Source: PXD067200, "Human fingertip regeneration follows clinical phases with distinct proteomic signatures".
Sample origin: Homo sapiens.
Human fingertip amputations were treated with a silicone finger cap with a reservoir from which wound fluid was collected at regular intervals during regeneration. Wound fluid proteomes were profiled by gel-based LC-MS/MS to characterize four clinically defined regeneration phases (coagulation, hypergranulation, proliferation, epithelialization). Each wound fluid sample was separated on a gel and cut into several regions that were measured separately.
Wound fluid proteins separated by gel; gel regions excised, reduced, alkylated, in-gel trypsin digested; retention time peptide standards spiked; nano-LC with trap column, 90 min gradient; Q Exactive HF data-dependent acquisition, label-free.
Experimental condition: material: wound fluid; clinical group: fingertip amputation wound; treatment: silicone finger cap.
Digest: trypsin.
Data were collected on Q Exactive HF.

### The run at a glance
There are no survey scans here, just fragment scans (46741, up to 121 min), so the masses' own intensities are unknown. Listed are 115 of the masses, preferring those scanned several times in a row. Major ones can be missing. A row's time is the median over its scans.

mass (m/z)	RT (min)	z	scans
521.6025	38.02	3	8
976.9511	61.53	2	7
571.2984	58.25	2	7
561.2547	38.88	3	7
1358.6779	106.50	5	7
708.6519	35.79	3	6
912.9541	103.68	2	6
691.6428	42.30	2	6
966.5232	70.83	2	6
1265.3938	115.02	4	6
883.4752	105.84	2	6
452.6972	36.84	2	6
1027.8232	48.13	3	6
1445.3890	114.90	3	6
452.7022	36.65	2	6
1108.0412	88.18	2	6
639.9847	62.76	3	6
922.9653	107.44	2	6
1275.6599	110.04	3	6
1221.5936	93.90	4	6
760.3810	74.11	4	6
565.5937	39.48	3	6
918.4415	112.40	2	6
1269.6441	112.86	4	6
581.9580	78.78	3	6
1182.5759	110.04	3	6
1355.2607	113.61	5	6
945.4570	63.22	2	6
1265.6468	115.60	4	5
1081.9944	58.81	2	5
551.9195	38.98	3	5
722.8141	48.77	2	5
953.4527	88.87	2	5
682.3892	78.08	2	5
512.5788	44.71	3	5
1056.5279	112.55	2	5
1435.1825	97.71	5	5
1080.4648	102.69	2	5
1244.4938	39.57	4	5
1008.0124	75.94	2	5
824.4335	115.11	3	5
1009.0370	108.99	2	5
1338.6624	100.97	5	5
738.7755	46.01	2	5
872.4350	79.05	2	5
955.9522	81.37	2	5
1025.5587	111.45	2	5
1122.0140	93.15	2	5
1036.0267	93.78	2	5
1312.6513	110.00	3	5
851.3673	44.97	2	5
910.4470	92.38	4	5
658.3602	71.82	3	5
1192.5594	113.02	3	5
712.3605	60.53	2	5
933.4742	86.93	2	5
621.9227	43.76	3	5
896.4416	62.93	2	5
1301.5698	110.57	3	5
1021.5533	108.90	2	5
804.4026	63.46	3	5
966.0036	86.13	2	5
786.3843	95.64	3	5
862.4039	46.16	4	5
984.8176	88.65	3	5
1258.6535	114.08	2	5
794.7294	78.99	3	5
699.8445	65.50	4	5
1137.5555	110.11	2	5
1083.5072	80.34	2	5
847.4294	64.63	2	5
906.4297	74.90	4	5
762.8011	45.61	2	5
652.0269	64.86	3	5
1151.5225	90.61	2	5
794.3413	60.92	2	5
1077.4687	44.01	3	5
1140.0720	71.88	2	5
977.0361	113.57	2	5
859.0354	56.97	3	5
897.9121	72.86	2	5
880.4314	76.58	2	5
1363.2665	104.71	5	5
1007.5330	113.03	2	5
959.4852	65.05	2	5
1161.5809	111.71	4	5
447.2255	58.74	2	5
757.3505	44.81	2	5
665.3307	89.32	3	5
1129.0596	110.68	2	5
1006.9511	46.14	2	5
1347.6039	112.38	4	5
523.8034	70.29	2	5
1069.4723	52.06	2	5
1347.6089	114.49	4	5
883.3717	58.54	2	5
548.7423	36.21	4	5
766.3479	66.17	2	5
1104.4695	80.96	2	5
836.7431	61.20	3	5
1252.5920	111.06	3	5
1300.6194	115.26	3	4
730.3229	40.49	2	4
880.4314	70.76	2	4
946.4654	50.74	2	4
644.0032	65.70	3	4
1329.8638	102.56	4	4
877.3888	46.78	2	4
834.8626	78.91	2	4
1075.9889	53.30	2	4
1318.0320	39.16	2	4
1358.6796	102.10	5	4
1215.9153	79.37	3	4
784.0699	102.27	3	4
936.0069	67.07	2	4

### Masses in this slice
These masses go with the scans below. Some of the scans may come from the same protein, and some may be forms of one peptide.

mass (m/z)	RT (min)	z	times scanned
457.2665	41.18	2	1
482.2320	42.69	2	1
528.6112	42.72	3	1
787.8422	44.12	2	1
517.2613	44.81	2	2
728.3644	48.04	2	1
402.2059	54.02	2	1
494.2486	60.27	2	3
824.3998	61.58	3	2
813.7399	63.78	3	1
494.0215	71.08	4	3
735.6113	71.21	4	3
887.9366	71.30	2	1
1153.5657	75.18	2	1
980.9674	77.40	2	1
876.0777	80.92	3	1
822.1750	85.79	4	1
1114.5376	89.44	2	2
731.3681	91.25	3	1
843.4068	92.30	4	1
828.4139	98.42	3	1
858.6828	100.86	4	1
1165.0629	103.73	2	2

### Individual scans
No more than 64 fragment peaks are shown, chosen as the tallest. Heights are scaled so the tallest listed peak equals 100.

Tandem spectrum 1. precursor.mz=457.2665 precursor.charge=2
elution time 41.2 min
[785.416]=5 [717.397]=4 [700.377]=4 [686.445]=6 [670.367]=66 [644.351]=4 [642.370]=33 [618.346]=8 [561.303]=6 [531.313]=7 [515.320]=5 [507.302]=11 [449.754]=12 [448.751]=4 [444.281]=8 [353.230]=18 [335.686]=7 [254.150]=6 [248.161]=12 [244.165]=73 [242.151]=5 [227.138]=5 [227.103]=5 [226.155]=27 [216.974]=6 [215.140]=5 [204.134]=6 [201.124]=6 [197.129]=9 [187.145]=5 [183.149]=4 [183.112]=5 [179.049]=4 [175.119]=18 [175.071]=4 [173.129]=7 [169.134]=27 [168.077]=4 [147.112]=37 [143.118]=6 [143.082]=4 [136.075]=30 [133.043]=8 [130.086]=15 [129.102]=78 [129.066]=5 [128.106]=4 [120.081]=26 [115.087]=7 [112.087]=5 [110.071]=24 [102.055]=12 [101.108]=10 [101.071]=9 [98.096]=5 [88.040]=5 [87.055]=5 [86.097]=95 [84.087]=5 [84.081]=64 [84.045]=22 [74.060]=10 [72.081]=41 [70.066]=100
Peaks accounted for: y1 (147.112) | y2 (244.165) | y5 (561.303) | y6 (717.397) | b2 (197.129) | b3 (353.230) | b5 (507.302) | b6 (670.367) | b6^2 (335.686) | y1-H2O (129.102) | y1-NH3 (130.086) | y2-H2O (226.155) | y2-NH3 (227.138) | y6-NH3 (700.377) | a2 (169.134) | a6 (642.370) | precursor-NH3^2 (448.751) | immonium P (70.066) | immonium V (72.081) | immonium K-NH3 (84.081) | immonium K (101.108) | immonium R-NH3 (112.087) | immonium Y (136.075)
Sequence: [Delta:H(2)C(2)]-AVRPGYPK
Posterior probability: 80%
Protein: Vitronectin (VTN, P04004), if the peptide is right

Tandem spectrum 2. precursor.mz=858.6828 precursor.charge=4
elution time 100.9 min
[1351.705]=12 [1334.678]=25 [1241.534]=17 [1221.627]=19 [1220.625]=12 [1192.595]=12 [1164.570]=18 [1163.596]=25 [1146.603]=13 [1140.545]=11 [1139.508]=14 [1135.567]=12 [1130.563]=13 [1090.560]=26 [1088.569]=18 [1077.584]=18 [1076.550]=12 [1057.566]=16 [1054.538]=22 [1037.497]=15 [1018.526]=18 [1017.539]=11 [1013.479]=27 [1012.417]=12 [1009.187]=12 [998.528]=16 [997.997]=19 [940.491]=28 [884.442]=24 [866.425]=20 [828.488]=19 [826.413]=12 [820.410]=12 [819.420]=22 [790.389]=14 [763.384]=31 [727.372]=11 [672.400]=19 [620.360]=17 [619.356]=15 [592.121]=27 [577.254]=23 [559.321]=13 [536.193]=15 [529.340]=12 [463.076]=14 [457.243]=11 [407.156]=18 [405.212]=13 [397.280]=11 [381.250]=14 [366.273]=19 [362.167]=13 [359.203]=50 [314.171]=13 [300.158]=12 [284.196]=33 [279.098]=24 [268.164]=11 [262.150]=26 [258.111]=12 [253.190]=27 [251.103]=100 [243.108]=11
Peaks accounted for: y2 (262.150) | y5 (577.254) | y12^2 (727.372) | y14^2 (819.420) | y16^2 (940.491) | y17^2 (997.997) | y18^2 (1054.538) | y20^2 (1146.603) | b2 (279.098) | b3 (407.156) | b4 (536.193) | b9 (1139.508) | y11-H2O (1334.678) | a2 (251.103) | internal-EIA (314.171)
Sequence: DYQELM[Oxidation]NTKLALDLEIATYRTLLEGEESR as its M+1 isotope
Posterior probability: 90%
Protein: Keratin, type II cytoskeletal 1 (KRT1, P04264) (or a close relative)

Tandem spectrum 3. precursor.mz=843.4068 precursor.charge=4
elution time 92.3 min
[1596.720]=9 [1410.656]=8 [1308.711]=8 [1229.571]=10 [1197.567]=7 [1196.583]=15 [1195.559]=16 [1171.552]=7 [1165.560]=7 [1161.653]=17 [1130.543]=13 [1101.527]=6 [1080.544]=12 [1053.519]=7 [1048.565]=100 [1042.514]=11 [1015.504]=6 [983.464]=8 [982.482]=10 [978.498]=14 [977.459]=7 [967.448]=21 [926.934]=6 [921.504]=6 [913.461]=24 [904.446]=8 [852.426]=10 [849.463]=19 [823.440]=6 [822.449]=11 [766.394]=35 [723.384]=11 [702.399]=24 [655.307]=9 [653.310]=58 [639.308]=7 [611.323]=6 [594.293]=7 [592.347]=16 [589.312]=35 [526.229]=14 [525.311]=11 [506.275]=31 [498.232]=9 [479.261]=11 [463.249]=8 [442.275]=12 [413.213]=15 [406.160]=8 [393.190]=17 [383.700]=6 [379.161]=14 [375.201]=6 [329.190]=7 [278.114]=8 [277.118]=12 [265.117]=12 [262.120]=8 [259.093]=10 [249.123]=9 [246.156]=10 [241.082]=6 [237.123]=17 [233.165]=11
Peaks accounted for: y2 (246.156) | y3 (393.190) | y4 (506.275) | y5 (653.310) | y6 (766.394) | y6^2 (383.700) | y7 (913.461) | y8 (1042.514) | y9 (1171.552) | b4 (479.261) | b5 (592.347) | b6 (723.384) | b7 (852.426) | b8 (967.448) | b9 (1080.544) | b10 (1195.559) | b12 (1410.656) | b14 (1596.720) | b16^2 (926.934) | b21^2 (1229.571) | y3-CH4SO (329.190) | y4-CH4SO (442.275) | y5-CH4SO (589.312) | y6-CH4SO (702.399) | y7-CH4SO (849.463) | internal-FEE (406.160)
Sequence: VIEHIMEDLDTNADKQLSFEEFIM[Oxidation]LM[Oxidation]AR
Posterior probability: 99%
Protein: Protein S100-A9 (S100A9, P06702)
Probably mixed in: TYNFLPEFLVSTQK [z=2] - b2 (265.117) | b3 (379.161) | y4 (463.249) | b4 (526.229) | b5 (639.308) | y9 (1048.565) | y10 (1161.653) | y11 (1308.711)

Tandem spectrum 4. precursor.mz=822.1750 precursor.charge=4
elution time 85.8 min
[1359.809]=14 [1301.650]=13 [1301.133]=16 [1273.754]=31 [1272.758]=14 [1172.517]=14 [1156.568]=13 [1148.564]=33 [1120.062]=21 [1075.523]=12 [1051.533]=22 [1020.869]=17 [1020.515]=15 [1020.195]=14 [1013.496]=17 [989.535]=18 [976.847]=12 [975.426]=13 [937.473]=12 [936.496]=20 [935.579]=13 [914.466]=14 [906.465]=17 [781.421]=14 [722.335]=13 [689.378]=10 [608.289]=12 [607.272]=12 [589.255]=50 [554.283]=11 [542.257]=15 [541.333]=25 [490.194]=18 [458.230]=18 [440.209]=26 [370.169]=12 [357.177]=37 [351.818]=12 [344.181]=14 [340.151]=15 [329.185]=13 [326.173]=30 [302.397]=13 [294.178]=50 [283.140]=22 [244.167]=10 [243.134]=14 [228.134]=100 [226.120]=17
Peaks accounted for: y2 (294.178) | y6 (722.335) | y8 (936.496) | y10 (1148.564) | y16^2 (906.465) | y22^2 (1301.650) | y26^3 (1020.195) | b2 (228.134) | b3 (357.177) | b4 (458.230) | b3-NH3 (340.151) | b4-H2O (440.209) | b5-NH3 (554.283) | b7-NH3 (781.421) | a3 (329.185) | internal-IE (243.134) | internal-IET-H2O (326.173) | internal-IET (344.181)
Sequence: NIETIINTFHQYSVK[Acetyl]LGHPDTLNQGEFK
Posterior probability: 30%
Protein: Protein S100-A9 (S100A9, P06702), if the peptide is right

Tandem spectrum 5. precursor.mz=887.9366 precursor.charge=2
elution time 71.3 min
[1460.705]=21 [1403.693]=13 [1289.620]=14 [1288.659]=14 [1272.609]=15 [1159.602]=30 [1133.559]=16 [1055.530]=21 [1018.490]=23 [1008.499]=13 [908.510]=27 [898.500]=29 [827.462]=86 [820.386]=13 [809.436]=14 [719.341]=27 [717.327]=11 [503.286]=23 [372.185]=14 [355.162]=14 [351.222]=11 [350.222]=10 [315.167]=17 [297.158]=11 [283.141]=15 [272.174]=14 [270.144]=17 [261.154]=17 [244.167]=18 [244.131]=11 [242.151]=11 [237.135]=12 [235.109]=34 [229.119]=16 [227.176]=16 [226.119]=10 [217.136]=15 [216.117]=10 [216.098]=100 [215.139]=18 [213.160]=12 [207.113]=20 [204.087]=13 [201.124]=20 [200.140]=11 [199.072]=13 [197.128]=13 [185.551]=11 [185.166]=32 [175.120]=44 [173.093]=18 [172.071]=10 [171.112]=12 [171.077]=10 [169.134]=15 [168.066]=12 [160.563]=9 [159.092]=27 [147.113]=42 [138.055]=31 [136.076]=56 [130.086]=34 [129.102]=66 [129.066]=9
Peaks accounted for: y1 (147.113) | y2 (261.154) | y4 (503.286) | y7 (827.462) | y8 (898.500) | y11 (1159.602) | y12 (1288.659) | y13 (1403.693) | y14 (1460.705) | b2 (216.098) | b3 (315.167) | b4 (372.185) | b13 (1272.609) | y1-H2O (129.102) | y1-NH3 (130.086) | y2-NH3 (244.131) | b2-NH3 (199.072) | b3-H2O (297.158) | b4-NH3 (355.162) | internal-APN (283.141)
Sequence: TNVGDEGGFAPNILENK
Posterior probability: 99%
Protein: Alpha-enolase (ENO1, P06733)

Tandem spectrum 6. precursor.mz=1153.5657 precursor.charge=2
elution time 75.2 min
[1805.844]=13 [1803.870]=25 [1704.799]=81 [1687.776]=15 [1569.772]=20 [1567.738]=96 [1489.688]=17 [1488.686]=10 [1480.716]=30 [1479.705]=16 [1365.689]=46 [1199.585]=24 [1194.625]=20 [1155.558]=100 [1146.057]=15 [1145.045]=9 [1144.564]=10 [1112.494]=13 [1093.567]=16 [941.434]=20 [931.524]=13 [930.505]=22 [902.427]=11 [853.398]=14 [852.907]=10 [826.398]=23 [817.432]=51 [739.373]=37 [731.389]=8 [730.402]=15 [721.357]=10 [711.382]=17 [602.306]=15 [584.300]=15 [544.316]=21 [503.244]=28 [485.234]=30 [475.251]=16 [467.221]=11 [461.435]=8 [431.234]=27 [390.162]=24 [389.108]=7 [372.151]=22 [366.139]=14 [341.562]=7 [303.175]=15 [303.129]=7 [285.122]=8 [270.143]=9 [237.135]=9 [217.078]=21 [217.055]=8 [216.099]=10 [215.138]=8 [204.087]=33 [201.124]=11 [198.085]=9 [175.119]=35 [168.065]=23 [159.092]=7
Peaks accounted for: y1 (175.119) | y2 (303.175) | y3 (431.234) | y4 (544.316) | y5 (730.402) | y6 (817.432) | y7 (930.505) | y8 (1093.567) | y9 (1194.625) | y11 (1365.689) | y12 (1480.716) | y13 (1567.738) | y14 (1704.799) | y14^2 (852.907) | y15 (1803.870) | y15^2 (902.427) | b3 (303.129) | b4 (390.162) | b5 (503.244) | b6 (602.306) | b7 (739.373) | b8 (826.398) | b9 (941.434) | b11 (1112.494) | b14 (1489.688) | y14-NH3 (1687.776) | b3-H2O (285.122) | b4-H2O (372.151) | b5-H2O (485.234) | b6-H2O (584.300) | b7-H2O (721.357) | a5 (475.251) | a7 (711.382) | precursor-H2O^2 (1144.564) | precursor-NH3^2 (1145.045) | internal-SQ-H2O (198.085) | internal-SL (201.124) | internal-SQ (216.099) | internal-VH (237.135) | immonium W (159.092)
Sequence: SSQSLVHSDGNTYLSWLQQR
Posterior probability: 99%
Protein: Probable non-functional immunoglobulin kappa variable 2D-24 (IGKV2D-24, A0A075B6R9) (or a close relative)

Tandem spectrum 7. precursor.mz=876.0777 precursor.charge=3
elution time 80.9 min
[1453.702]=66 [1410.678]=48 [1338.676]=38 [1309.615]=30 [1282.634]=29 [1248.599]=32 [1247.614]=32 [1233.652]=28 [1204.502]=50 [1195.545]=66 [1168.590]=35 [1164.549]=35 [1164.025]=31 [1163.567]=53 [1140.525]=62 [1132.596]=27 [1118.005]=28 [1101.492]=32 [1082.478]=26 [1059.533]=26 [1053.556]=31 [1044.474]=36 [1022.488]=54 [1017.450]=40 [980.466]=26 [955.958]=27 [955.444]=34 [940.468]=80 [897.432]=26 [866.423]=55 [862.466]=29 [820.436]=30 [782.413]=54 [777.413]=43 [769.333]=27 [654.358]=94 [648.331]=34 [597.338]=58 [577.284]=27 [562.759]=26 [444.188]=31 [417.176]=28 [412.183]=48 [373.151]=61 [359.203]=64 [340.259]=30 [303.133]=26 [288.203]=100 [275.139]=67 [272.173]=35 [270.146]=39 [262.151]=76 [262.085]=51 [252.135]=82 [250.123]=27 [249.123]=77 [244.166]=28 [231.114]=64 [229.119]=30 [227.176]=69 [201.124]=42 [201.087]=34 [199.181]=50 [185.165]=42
Peaks accounted for: y2 (288.203) | y5 (597.338) | y6 (654.358) | y8 (782.413) | y9 (897.432) | y10 (1044.474) | y11 (1204.502) | b8 (866.423) | b10^2 (562.759) | b11 (1195.545) | internal-GPP (252.135)
Sequence: C[Carbamidomethyl]VGHALEVEEALLC[Carbamidomethyl]M[Oxidation]DGAGPPDLR as its M+1 isotope
Posterior probability: 90%
Protein: Thymidine phosphorylase (TYMP, P19971)

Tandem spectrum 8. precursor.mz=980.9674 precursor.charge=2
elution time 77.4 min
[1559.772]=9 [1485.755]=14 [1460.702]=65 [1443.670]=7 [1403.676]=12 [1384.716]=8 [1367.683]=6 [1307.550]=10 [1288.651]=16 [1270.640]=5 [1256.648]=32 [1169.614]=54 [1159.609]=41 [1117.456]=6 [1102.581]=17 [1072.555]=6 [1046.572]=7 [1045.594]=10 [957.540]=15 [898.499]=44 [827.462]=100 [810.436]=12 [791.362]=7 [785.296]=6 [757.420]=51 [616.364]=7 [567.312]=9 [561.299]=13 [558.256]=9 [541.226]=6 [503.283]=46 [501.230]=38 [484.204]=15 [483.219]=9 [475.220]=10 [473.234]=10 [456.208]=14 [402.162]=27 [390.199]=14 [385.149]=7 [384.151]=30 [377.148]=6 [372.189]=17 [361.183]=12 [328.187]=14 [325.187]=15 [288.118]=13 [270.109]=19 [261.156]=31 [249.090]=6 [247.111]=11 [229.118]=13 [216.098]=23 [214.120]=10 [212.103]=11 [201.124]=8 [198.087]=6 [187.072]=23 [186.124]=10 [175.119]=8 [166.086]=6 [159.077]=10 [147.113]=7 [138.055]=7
Relative to scan 5, the neutral mass is about 186.06 Da heavier. Recurring here: that scan's y2, y4, y7, y8, y11, y12, y13 and y14. Moved by the same mass: scan 5's b2 to 402.162 (b4 here), b3 to 501.230 (b5 here), b4 to 558.256 (b6 here).
Peaks accounted for: y1 (147.113) | y2 (261.156) | y3 (390.199) | y4 (503.283) | y5 (616.364) | y7 (827.462) | y8 (898.499) | y10 (1102.581) | y11 (1159.609) | y12 (1288.651) | y13 (1403.676) | y14 (1460.702) | y15 (1559.772) | b2 (187.072) | b3 (288.118) | b4 (402.162) | b5 (501.230) | b6 (558.256) | y3-H2O (372.189) | y7-NH3 (810.436) | y12-H2O (1270.640) | y14-NH3 (1443.670) | b3-H2O (270.109) | b4-H2O (384.151) | b5-H2O (483.219) | b5-NH3 (484.204) | b6-NH3 (541.226) | b8-NH3 (785.296) | a2 (159.077) | a5 (473.234) | internal-NV-CO (186.124) | internal-TN-H2O (198.087) | internal-PN (212.103) | internal-NV (214.120) | internal-TN (216.098) | internal-PNI (325.187) | internal-PNILE (567.312)
Sequence: DATNVGDEGGFAPNILENK
Posterior probability: 99%
Protein: Alpha-enolase (ENO1, P06733)

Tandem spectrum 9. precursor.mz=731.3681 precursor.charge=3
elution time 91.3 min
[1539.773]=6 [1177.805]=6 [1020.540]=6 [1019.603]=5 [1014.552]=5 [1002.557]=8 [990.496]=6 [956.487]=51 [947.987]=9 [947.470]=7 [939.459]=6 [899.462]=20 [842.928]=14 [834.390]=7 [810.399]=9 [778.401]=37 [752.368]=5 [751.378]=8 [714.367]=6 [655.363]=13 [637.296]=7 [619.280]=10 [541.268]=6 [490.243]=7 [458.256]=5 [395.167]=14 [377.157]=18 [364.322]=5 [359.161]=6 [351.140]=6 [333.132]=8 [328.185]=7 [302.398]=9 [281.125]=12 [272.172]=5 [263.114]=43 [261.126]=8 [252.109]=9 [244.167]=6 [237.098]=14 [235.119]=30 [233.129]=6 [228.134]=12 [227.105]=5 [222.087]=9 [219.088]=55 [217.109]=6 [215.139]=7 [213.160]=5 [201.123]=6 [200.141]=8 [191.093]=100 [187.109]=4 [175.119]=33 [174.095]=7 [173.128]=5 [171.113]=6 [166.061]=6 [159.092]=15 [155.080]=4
Peaks accounted for: y1 (175.119) | y12^2 (778.401) | y13^2 (842.928) | y14^2 (899.462) | y15^2 (956.487) | b2 (281.125) | b3 (395.167) | b5 (637.296) | y5-NH3 (655.363) | y5-NH3^2 (328.185) | y7-NH3^2 (458.256) | y8-NH3 (1002.557) | y15-NH3^2 (947.987) | b2-H2O (263.114) | b3-H2O (377.157) | b4-H2O (490.243) | b5-H2O (619.280) | b6-NH3^2 (359.161) | internal-NL-CO (200.141) | internal-EP (227.105) | internal-NL (228.134) | internal-PY-CO (233.129) | internal-HN (252.109) | internal-PY (261.126)
Sequence: [Acetyl]-THNLEPYFESFINNLRR
Posterior probability: 40%
Protein: Keratin, type II cytoskeletal 1 (KRT1, P04264) (or a close relative), if the peptide is right

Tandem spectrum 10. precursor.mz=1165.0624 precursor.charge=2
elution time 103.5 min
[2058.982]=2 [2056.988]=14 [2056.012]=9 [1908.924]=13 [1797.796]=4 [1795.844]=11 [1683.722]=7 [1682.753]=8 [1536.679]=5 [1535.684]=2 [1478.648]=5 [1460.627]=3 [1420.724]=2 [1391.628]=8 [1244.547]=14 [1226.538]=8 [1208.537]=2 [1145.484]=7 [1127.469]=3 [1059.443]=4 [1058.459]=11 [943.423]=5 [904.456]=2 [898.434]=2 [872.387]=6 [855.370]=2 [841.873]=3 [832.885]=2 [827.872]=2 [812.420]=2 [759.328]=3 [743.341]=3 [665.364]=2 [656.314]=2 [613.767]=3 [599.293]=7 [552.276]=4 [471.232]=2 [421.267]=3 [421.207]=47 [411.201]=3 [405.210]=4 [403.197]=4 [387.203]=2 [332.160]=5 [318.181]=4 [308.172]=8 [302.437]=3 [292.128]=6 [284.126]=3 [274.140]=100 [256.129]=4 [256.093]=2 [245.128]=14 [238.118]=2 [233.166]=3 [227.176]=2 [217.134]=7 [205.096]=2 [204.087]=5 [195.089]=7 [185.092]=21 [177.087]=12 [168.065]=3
Peaks accounted for: y2 (177.087) | y3 (274.140) | y4 (421.207) | b2 (195.089) | b3 (308.172) | b4 (471.232) | b5 (599.293) | b6 (656.314) | b7 (743.341) | b8 (872.387) | b9 (943.423) | b10 (1058.459) | b11 (1145.484) | b12 (1244.547) | b13 (1391.628) | b14 (1478.648) | b15 (1535.684) | b16 (1682.753) | b16^2 (841.873) | b17 (1795.844) | b17^2 (898.434) | b18 (1908.924) | b19 (2056.012) | y3-H2O (256.129) | y4-H2O (403.197) | b8-NH3 (855.370) | b11-H2O (1127.469) | b12-H2O (1226.538) | b12-H2O^2 (613.767) | b14-H2O (1460.627) | b15-H2O^2 (759.328) | b16-H2O^2 (832.885) | internal-PS (185.092) | internal-GF (205.096) | internal-FP-CO (217.134) | internal-LI (227.176) | internal-FP (245.128) | internal-YQ (292.128) | internal-GFL (318.181) | internal-FPS (332.160) | internal-IYQ (405.210)
Sequence: GHIYQGSEADSVFSGFLIFPSA
Posterior probability: 99%
Protein: Complement C1q subcomponent subunit A (C1QA, P02745)

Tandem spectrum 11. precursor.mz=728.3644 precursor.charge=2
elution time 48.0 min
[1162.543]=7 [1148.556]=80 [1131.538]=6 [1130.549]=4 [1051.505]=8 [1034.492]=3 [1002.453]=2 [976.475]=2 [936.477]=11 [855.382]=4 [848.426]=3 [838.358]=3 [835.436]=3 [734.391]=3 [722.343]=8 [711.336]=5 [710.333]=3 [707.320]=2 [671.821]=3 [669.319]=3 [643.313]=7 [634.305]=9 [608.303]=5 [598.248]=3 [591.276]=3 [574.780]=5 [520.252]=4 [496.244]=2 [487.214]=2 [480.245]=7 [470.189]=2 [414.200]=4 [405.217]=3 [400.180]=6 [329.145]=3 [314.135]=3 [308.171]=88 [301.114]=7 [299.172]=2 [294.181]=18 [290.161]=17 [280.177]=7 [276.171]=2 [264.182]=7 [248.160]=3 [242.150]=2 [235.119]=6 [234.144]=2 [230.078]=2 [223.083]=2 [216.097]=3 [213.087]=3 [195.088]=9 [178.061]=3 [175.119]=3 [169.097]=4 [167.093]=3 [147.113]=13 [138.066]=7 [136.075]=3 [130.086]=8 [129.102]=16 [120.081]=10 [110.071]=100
Peaks accounted for: y1 (147.113) | y2 (294.181) | y4 (480.245) | y5 (608.303) | y6 (722.343) | y7 (835.436) | y8 (936.477) | y9 (1051.505) | y10 (1148.556) | y10^2 (574.780) | y11^2 (643.313) | y12^2 (671.821) | b3 (308.171) | b5 (520.252) | b7 (734.391) | b8 (848.426) | b9 (976.475) | b11 (1162.543) | y1-H2O (129.102) | y1-NH3 (130.086) | y2-H2O (276.171) | y5-NH3 (591.276) | y10-H2O (1130.549) | y10-NH3 (1131.538) | y11-H2O^2 (634.305) | b3-H2O (290.161) | a3 (280.177) | internal-GH-CO (167.093) | internal-GH (195.088) | internal-PD (213.087) | internal-HP (235.119) | internal-PDT (314.135) | internal-PDTLNQ (669.319) | immonium H (110.071) | immonium F (120.081)
Sequence: LGHPDTLNQGEFK
Posterior probability: 99%
Protein: Protein S100-A9 (S100A9, P06702)

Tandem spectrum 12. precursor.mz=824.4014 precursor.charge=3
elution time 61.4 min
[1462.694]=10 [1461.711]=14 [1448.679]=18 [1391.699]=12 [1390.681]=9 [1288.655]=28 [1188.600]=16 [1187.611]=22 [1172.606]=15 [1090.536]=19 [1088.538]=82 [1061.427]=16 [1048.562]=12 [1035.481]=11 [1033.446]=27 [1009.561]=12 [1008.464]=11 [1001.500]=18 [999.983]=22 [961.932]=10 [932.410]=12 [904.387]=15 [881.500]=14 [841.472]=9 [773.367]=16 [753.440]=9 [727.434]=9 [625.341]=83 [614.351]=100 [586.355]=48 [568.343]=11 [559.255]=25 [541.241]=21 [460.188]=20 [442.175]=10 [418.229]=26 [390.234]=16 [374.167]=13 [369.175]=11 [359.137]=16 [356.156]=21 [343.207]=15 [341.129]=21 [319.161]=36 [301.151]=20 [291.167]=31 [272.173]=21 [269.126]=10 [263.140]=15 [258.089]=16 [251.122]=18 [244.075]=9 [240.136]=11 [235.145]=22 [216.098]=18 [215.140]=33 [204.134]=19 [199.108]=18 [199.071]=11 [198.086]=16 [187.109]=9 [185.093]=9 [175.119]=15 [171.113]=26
Peaks accounted for: y1 (175.119) | y2 (272.173) | y3 (343.207) | y6 (625.341) | y7 (753.440) | y8 (881.500) | y9 (1009.561) | y10 (1172.606) | y11 (1390.681) | y12 (1461.711) | y17^2 (999.983) | b4 (374.167) | b3-H2O (269.126) | b4-H2O (356.156)
Sequence: ASQSVSSSYLAW[Dioxidation]YQQKPGQAPR
Posterior probability: 90%
Protein: Immunoglobulin kappa variable 3-20 (IGKV3-20, P01619)

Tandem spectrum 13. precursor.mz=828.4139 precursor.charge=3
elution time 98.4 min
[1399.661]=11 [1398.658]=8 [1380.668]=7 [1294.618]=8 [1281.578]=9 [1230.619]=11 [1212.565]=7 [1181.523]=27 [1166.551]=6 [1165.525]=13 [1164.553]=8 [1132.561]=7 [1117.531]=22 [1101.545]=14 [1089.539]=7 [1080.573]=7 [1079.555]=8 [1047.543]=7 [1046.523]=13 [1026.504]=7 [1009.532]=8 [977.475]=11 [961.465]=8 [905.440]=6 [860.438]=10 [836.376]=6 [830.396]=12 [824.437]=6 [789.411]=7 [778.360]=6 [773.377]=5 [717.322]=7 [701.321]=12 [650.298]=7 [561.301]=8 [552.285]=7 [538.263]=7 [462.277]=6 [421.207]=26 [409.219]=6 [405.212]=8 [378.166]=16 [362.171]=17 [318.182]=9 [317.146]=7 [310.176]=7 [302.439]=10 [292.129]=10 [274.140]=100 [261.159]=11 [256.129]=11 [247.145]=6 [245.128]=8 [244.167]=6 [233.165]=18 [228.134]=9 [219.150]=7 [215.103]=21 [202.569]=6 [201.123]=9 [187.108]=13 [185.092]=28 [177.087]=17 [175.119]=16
Peaks accounted for: y2 (177.087) | y3 (274.140) | y4 (421.207) | b4 (462.277) | b9 (1026.504) | b11 (1212.565) | b12^2 (650.298) | b13 (1398.658) | b14^2 (773.377) | y3-H2O (256.129) | b12-H2O (1281.578) | b13-H2O (1380.668) | b16-H2O^2 (836.376) | internal-FSG (292.129) | internal-GFL (318.182) | internal-IYQ (405.212) | b13 isotope (1399.661)
Sequence: [Delta:H(2)C(2)]-KGHIYQGSEADSVFSGFLIFPSA
Posterior probability: 30%
Protein: Complement C1q subcomponent subunit A (C1QA, P02745), if the peptide is right

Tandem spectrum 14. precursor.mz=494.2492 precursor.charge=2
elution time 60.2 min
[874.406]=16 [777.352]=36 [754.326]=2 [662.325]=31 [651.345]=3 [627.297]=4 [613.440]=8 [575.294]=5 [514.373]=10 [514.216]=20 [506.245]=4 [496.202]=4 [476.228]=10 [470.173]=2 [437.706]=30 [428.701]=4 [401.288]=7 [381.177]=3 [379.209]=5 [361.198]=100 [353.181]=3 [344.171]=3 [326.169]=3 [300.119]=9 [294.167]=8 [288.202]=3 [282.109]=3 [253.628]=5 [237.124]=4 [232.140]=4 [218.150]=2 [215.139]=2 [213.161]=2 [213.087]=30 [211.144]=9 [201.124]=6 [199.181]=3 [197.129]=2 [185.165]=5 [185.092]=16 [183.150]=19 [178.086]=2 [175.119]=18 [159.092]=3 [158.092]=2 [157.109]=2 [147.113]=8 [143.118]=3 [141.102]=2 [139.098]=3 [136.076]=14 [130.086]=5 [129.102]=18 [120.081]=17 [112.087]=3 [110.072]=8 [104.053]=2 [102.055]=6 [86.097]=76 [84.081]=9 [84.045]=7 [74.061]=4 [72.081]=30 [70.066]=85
Peaks accounted for: y1 (175.119) | y2 (361.198) | y3 (476.228) | y4 (575.294) | y5 (662.325) | y6 (777.352) | y7 (874.406) | y7^2 (437.706) | b2 (211.144) | b3 (326.169) | b6 (627.297) | y1-H2O (157.109) | y1-NH3 (158.092) | y2-NH3 (344.171) | y7-H2O^2 (428.701) | a2 (183.150) | internal-PD-CO (185.092) | internal-PD (213.087) | internal-PDS-H2O (282.109) | internal-PDS (300.119) | internal-PDSVD (514.216) | immonium P (70.066) | immonium V (72.081) | immonium L/I (86.097) | immonium R-NH3 (112.087) | immonium W (159.092)
Sequence: LPDSVDWR
Posterior probability: 99%
Protein: Cathepsin S (CTSS, P25774)

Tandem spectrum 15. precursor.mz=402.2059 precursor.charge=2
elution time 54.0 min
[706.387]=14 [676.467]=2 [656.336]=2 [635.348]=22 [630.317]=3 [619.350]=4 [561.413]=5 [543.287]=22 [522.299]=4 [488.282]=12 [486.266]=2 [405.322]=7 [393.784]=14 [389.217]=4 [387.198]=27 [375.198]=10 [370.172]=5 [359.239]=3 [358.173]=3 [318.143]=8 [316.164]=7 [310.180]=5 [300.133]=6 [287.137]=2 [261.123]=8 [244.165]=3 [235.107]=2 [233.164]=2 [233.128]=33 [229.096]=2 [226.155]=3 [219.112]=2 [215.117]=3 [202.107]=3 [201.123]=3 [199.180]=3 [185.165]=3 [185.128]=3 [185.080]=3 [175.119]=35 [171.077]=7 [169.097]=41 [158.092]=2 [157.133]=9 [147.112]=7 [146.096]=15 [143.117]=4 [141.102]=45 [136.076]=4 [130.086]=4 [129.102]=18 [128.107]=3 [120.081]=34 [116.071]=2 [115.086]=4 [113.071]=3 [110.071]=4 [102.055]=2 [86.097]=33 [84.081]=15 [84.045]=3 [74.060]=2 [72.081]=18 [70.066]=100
Peaks accounted for: y1 (175.119) | y3 (387.198) | y4 (486.266) | y5 (543.287) | y6 (630.317) | b2 (261.123) | b3 (318.143) | y1-NH3 (158.092) | y3-NH3 (370.172) | b3-H2O (300.133) | a1 (146.096) | a2 (233.128) | immonium P (70.066) | immonium V (72.081) | immonium F (120.081)
Sequence: [Delta:H(2)C(2)]-FSGVPDR
Posterior probability: 85%
Protein: Probable non-functional immunoglobulin kappa variable 2D-24 (IGKV2D-24, A0A075B6R9) (or a close relative)

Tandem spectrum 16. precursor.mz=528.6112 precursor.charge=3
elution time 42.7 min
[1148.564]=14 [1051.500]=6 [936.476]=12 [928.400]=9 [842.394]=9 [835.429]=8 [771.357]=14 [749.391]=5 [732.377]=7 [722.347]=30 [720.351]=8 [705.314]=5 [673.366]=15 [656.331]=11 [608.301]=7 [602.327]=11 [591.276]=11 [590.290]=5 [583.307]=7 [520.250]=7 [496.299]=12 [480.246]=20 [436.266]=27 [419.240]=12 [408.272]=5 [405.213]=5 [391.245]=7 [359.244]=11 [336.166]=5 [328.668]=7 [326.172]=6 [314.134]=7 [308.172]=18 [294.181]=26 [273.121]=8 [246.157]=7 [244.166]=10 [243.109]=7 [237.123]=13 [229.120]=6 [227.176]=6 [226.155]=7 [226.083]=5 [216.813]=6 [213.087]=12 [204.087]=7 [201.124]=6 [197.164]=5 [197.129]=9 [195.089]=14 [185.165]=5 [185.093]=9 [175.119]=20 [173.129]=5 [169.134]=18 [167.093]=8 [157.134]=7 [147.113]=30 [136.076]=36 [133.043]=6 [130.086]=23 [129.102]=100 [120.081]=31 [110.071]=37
Relative to scan 11, the neutral mass is about 128.10 Da heavier. Recurring here: that scan's y2, y4, y5, y6, y7, y8, y9 and y10. Shifted by that mass: that scan's b3 to 436.266 (b4 here).
Peaks accounted for: y1 (147.113) | y2 (294.181) | y4 (480.246) | y5 (608.301) | y6 (722.347) | y7 (835.429) | y8 (936.476) | y9 (1051.500) | y10 (1148.564) | b4 (436.266) | b7 (749.391) | y1-H2O (129.102) | y1-NH3 (130.086) | y3-H2O (405.213) | y5-H2O (590.290) | y5-NH3 (591.276) | y6-NH3 (705.314) | b4-NH3 (419.240) | a4 (408.272) | internal-LGH (308.172) | internal-PDT (314.134) | immonium H (110.071) | immonium F (120.081)
Sequence: KLGHPDTLNQGEFK
Posterior probability: 99%
Protein: Protein S100-A9 (S100A9, P06702)

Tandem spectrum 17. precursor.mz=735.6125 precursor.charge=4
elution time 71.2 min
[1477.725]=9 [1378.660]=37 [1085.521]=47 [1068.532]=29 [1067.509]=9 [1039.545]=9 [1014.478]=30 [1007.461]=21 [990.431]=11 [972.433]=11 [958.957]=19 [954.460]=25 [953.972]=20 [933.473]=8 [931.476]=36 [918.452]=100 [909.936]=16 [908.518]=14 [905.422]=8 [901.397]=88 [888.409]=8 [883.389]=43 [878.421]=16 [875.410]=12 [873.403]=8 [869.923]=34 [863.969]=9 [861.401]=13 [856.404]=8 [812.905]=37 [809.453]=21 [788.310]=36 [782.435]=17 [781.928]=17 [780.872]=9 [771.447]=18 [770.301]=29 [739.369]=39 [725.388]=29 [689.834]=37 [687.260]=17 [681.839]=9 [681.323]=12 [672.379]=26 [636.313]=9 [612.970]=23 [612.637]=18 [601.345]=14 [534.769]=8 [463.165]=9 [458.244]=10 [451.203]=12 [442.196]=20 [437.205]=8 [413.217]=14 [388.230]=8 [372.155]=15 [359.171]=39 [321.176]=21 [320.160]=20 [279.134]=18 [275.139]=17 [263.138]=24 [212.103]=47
Peaks accounted for: no assignments
Sequence: none found

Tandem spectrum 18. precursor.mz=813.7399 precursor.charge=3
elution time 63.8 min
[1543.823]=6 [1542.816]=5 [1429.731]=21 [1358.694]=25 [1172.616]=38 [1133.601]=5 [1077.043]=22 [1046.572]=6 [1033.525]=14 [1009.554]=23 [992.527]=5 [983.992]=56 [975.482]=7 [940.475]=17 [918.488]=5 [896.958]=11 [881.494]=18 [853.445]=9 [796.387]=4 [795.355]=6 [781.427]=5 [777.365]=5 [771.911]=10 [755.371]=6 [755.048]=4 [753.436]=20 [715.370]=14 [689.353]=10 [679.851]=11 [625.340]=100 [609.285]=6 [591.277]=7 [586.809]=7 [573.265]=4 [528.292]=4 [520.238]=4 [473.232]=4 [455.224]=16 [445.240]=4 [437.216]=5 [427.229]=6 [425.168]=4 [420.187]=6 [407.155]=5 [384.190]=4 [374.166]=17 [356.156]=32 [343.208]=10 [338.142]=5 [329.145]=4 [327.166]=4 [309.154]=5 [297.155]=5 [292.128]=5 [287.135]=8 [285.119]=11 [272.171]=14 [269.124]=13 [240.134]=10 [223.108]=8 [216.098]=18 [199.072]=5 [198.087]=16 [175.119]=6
Relative to scan 12, the neutral mass is about 31.98 Da lighter. Shared peaks include scan 12's y1, y2, y3, y6, y7, y8, y9 and y10. Shifted by that mass, divided by the ion's charge: that scan's y11 to 1358.694, y12 to 1429.731, y17^2 to 983.992.
Peaks accounted for: y1 (175.119) | y2 (272.171) | y3 (343.208) | y5 (528.292) | y6 (625.340) | y7 (753.436) | y8 (881.494) | y9 (1009.554) | y10 (1172.616) | y10^2 (586.809) | y11 (1358.694) | y11^2 (679.851) | y12 (1429.731) | y12^2 (715.370) | y13 (1542.816) | y13^2 (771.911) | y14^2 (853.445) | y15^2 (896.958) | y16^2 (940.475) | y17^2 (983.992) | y18^2 (1033.525) | y19^2 (1077.043) | b3 (287.135) | b4 (374.166) | b5 (473.232) | y9-NH3 (992.527) | y17-NH3^2 (975.482) | b3-H2O (269.124) | b4-H2O (356.156) | b5-H2O (455.224) | a5 (445.240) | internal-SQ-H2O (198.087) | internal-SQ (216.098) | internal-YQ (292.128) | internal-QAP (297.155) | internal-YQQ (420.187) | internal-SSSY (425.168) | y13 isotope (1543.823)
Sequence: ASQSVSSSYLAWYQQKPGQAPR
Posterior probability: 99%
Protein: Immunoglobulin kappa variable 3-20 (IGKV3-20, P01619)

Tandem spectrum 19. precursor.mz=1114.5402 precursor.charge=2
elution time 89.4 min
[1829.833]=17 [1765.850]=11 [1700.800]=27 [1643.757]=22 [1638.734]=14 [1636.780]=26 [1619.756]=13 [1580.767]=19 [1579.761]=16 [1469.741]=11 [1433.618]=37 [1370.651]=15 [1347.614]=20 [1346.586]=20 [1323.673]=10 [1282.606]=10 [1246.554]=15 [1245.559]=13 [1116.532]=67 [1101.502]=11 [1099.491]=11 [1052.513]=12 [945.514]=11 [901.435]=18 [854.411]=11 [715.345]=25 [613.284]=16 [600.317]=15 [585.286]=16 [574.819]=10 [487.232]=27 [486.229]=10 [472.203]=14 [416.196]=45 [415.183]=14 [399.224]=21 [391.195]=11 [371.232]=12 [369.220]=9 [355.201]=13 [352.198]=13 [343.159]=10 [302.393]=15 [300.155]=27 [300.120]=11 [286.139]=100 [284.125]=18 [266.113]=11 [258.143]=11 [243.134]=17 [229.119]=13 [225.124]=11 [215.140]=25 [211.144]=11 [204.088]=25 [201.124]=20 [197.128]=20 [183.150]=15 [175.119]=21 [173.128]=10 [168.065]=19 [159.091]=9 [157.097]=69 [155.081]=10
Peaks accounted for: y3 (416.196) | y4 (487.232) | y5 (600.317) | y6 (715.345) | y7 (901.435) | y10 (1245.559) | y12 (1433.618) | y14 (1643.757) | y15 (1700.800) | y16 (1829.833) | b2 (157.097) | b3 (286.139) | b4 (399.224) | b6 (585.286) | y2-CH4SO (215.140) | y3-CH4SO (352.198) | y9-CH4SO (1052.513) | y9-NH3 (1099.491) | y11-CH4SO (1282.606) | y16-CH4SO (1765.850) | a3 (258.143) | a4 (371.232) | internal-GP (155.081) | internal-LS-CO (173.128) | internal-PL-CO (183.150) | internal-LS (201.124) | internal-PL (211.144) | internal-EI-H2O (225.124) | internal-VE (229.119) | internal-EI (243.134) | internal-EGP-H2O (266.113) | internal-EGP (284.125) | internal-IEG (300.155) | immonium W (159.091) | y10 isotope (1246.554)
Sequence: GVEIEGPLSTETNWDIAHM[Oxidation]I
Posterior probability: 80%
Could also be: GVEIEGPLSTETNWDIAH[Oxidation]MI - 10%
These differ only in where the modification sits.
Protein: Proteasome subunit beta type-4 (PSMB4, P28070)

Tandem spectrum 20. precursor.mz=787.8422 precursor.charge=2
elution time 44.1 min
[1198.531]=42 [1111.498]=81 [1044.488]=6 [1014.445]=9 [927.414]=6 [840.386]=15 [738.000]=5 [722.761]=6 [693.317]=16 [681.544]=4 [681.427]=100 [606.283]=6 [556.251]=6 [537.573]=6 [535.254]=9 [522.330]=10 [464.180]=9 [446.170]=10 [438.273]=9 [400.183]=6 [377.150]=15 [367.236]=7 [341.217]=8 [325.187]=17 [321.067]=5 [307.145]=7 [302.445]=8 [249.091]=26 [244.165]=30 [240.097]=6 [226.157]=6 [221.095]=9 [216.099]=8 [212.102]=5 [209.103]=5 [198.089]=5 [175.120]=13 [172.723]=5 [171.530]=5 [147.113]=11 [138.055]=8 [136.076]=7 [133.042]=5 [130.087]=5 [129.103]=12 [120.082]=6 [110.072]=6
Peaks accounted for: y1 (175.120) | y5 (535.254) | y6 (606.283) | y7 (693.317) | y8 (840.386) | y9 (927.414) | y10 (1014.445) | y11 (1111.498) | y11^2 (556.251) | y12 (1198.531) | b2 (249.091) | b3 (377.150) | b4 (464.180) | b4-CH4SO (400.183) | b4-H2O (446.170) | a2 (221.095) | internal-QS-H2O (198.089) | internal-QS (216.099) | immonium F (120.082)
Sequence: M[Oxidation]TQSPSSFSASTGDR
Posterior probability: 99%
Protein: Immunoglobulin kappa variable 1-8 (IGKV1-8, A0A0C4DH67)

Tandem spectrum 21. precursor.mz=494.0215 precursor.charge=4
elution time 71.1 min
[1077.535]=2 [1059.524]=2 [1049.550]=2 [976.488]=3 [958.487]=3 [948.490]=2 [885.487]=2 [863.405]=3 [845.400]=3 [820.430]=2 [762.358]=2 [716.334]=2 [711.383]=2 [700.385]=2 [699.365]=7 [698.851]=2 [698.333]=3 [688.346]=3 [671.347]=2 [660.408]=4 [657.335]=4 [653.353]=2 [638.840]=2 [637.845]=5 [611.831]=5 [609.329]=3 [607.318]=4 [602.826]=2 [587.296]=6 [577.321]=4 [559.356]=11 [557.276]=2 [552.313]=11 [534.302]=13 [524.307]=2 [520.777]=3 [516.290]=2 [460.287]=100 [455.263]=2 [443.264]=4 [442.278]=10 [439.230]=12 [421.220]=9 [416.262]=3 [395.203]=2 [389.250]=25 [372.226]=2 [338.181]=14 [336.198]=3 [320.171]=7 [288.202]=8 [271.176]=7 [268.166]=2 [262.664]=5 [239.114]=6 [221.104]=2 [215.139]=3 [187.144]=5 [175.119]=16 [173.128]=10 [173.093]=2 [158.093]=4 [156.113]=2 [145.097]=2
Peaks accounted for: y1 (175.119) | y8^2 (520.777) | y9^2 (577.321) | b3 (338.181) | b8 (820.430) | y1-NH3 (158.093) | b3-H2O (320.171) | b12-H2O^2 (653.353)
Sequence: VHTSPNAIIGK[Carboxymethyl]FQFTVR
Posterior probability: 35%
Protein: Protein-glutamine gamma-glutamyltransferase K (TGM1, P22735), if the peptide is right

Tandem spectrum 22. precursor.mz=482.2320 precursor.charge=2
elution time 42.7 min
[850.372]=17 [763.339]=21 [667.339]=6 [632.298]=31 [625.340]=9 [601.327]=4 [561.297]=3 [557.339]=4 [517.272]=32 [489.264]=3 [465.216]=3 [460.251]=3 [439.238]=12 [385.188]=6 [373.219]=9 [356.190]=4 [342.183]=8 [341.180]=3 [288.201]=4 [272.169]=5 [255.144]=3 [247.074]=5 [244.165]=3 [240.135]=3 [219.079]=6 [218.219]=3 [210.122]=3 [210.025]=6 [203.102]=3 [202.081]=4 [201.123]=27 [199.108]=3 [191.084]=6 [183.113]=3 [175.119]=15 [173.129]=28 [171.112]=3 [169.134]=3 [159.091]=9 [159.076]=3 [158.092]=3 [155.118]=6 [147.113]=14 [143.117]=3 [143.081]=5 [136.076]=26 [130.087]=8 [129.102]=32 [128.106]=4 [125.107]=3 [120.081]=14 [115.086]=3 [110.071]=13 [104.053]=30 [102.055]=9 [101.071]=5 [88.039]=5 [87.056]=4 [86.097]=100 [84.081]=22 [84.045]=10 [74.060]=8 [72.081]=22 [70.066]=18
Peaks accounted for: y1 (175.119) | y3 (373.219) | y4 (460.251) | y5 (517.272) | y6 (632.298) | y7 (763.339) | y8 (850.372) | b2 (201.123) | y1-NH3 (158.092) | y3-NH3 (356.190) | b2-H2O (183.113) | a2 (173.129) | internal-PT-CO (171.112) | internal-SM-CO (191.084) | internal-PT (199.108) | internal-SM (219.079) | internal-MD (247.074) | immonium P (70.066) | immonium T (74.060) | immonium L/I (86.097) | immonium D (88.039) | immonium M (104.053)
Sequence: LSMDGSPTR
Posterior probability: 99%
Protein: Plasma kallikrein (KLKB1, P03952)

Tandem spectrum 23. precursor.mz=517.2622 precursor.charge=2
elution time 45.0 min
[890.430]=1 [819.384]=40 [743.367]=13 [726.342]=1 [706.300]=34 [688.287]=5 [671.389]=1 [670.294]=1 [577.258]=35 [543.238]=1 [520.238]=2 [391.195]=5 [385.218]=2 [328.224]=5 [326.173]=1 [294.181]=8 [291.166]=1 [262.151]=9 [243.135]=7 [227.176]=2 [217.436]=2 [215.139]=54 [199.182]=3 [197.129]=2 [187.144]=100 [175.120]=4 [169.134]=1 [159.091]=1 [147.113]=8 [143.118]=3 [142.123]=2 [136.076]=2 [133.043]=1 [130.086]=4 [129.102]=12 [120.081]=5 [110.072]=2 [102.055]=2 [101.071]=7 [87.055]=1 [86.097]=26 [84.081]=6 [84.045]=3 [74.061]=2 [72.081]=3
Peaks accounted for: y1 (175.120) | y2 (262.151) | y3 (391.195) | y4 (520.238) | y5 (577.258) | y6 (706.300) | y7 (819.384) | b2 (215.139) | b3 (328.224) | y6-H2O (688.287) | b2-H2O (197.129) | a1 (74.061) | a2 (187.144) | internal-LL-CO (199.182) | internal-LL (227.176) | internal-LE (243.135) | immonium E-H2O (84.045) | immonium L/I (86.097) | immonium E (102.055)
Sequence: TLLEGEESR
Posterior probability: 99%
Protein: Keratin, type II cytoskeletal 1 (KRT1, P04264) (or a close relative)

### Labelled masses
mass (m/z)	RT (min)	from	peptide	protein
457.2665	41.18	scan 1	[Delta:H(2)C(2)]-AVRPGYPK (uncertain)	VTN, if the peptide is right
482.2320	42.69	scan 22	LSMDGSPTR	KLKB1
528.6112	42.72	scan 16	KLGHPDTLNQGEFK	S100A9
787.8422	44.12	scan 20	M[Oxidation]TQSPSSFSASTGDR	IGKV1-8
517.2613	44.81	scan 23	TLLEGEESR	KRT1 (or a close relative)
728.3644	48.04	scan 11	LGHPDTLNQGEFK	S100A9
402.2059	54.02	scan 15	[Delta:H(2)C(2)]-FSGVPDR	IGKV2D-24 (or a close relative)
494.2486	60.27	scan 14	LPDSVDWR	CTSS
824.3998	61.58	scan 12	ASQSVSSSYLAW[Dioxidation]YQQKPGQAPR	IGKV3-20
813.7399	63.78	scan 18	ASQSVSSSYLAWYQQKPGQAPR	IGKV3-20
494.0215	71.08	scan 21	VHTSPNAIIGK[Carboxymethyl]FQFTVR (only a guess)	TGM1, if the peptide is right
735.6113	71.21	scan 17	not assigned	-
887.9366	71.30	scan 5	TNVGDEGGFAPNILENK	ENO1
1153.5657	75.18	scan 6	SSQSLVHSDGNTYLSWLQQR	IGKV2D-24 (or a close relative)
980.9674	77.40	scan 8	DATNVGDEGGFAPNILENK	ENO1
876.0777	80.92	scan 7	C[Carbamidomethyl]VGHALEVEEALLC[Carbamidomethyl]M[Oxidation]DGAGPPDLR as its M+1 isotope	TYMP
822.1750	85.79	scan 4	NIETIINTFHQYSVK[Acetyl]LGHPDTLNQGEFK (only a guess)	S100A9, if the peptide is right
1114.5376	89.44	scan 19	GVEIEGPLSTETNWDIAHM[Oxidation]I (site uncertain)	PSMB4
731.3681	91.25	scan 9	[Acetyl]-THNLEPYFESFINNLRR (only a guess)	KRT1 (or a close relative), if the peptide is right
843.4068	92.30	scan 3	VIEHIMEDLDTNADKQLSFEEFIM[Oxidation]LM[Oxidation]AR	S100A9
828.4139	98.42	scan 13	[Delta:H(2)C(2)]-KGHIYQGSEADSVFSGFLIFPSA (only a guess)	C1QA, if the peptide is right
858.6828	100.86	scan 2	DYQELM[Oxidation]NTKLALDLEIATYRTLLEGEESR as its M+1 isotope	KRT1 (or a close relative)
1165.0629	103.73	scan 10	GHIYQGSEADSVFSGFLIFPSA	C1QA

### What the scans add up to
- Scans 2 and 23: 2 peptides of Keratin, type II cytoskeletal 1 (KRT1, P04264). These scans cover residues 464-492 of its 644 residues. Scan 9 may belong here too.
- Scans 3, 11 and 16: 3 peptides of Protein S100-A9 (S100A9, P06702). These scans cover residues 25-38 and 58-85 of its 114 residues. Scan 4 may belong here too.
- Scans 5 and 8: 2 peptides of Alpha-enolase (ENO1, P06733). These scans cover residues 203-221 of its 434 residues.
- Scans 6 and 15: 2 peptides of Probable non-functional immunoglobulin kappa variable 2D-24 (IGKV2D-24, A0A075B6R9). These scans cover residues 45-64 and 80-86 of its 120 residues. Each could also come from a close relative.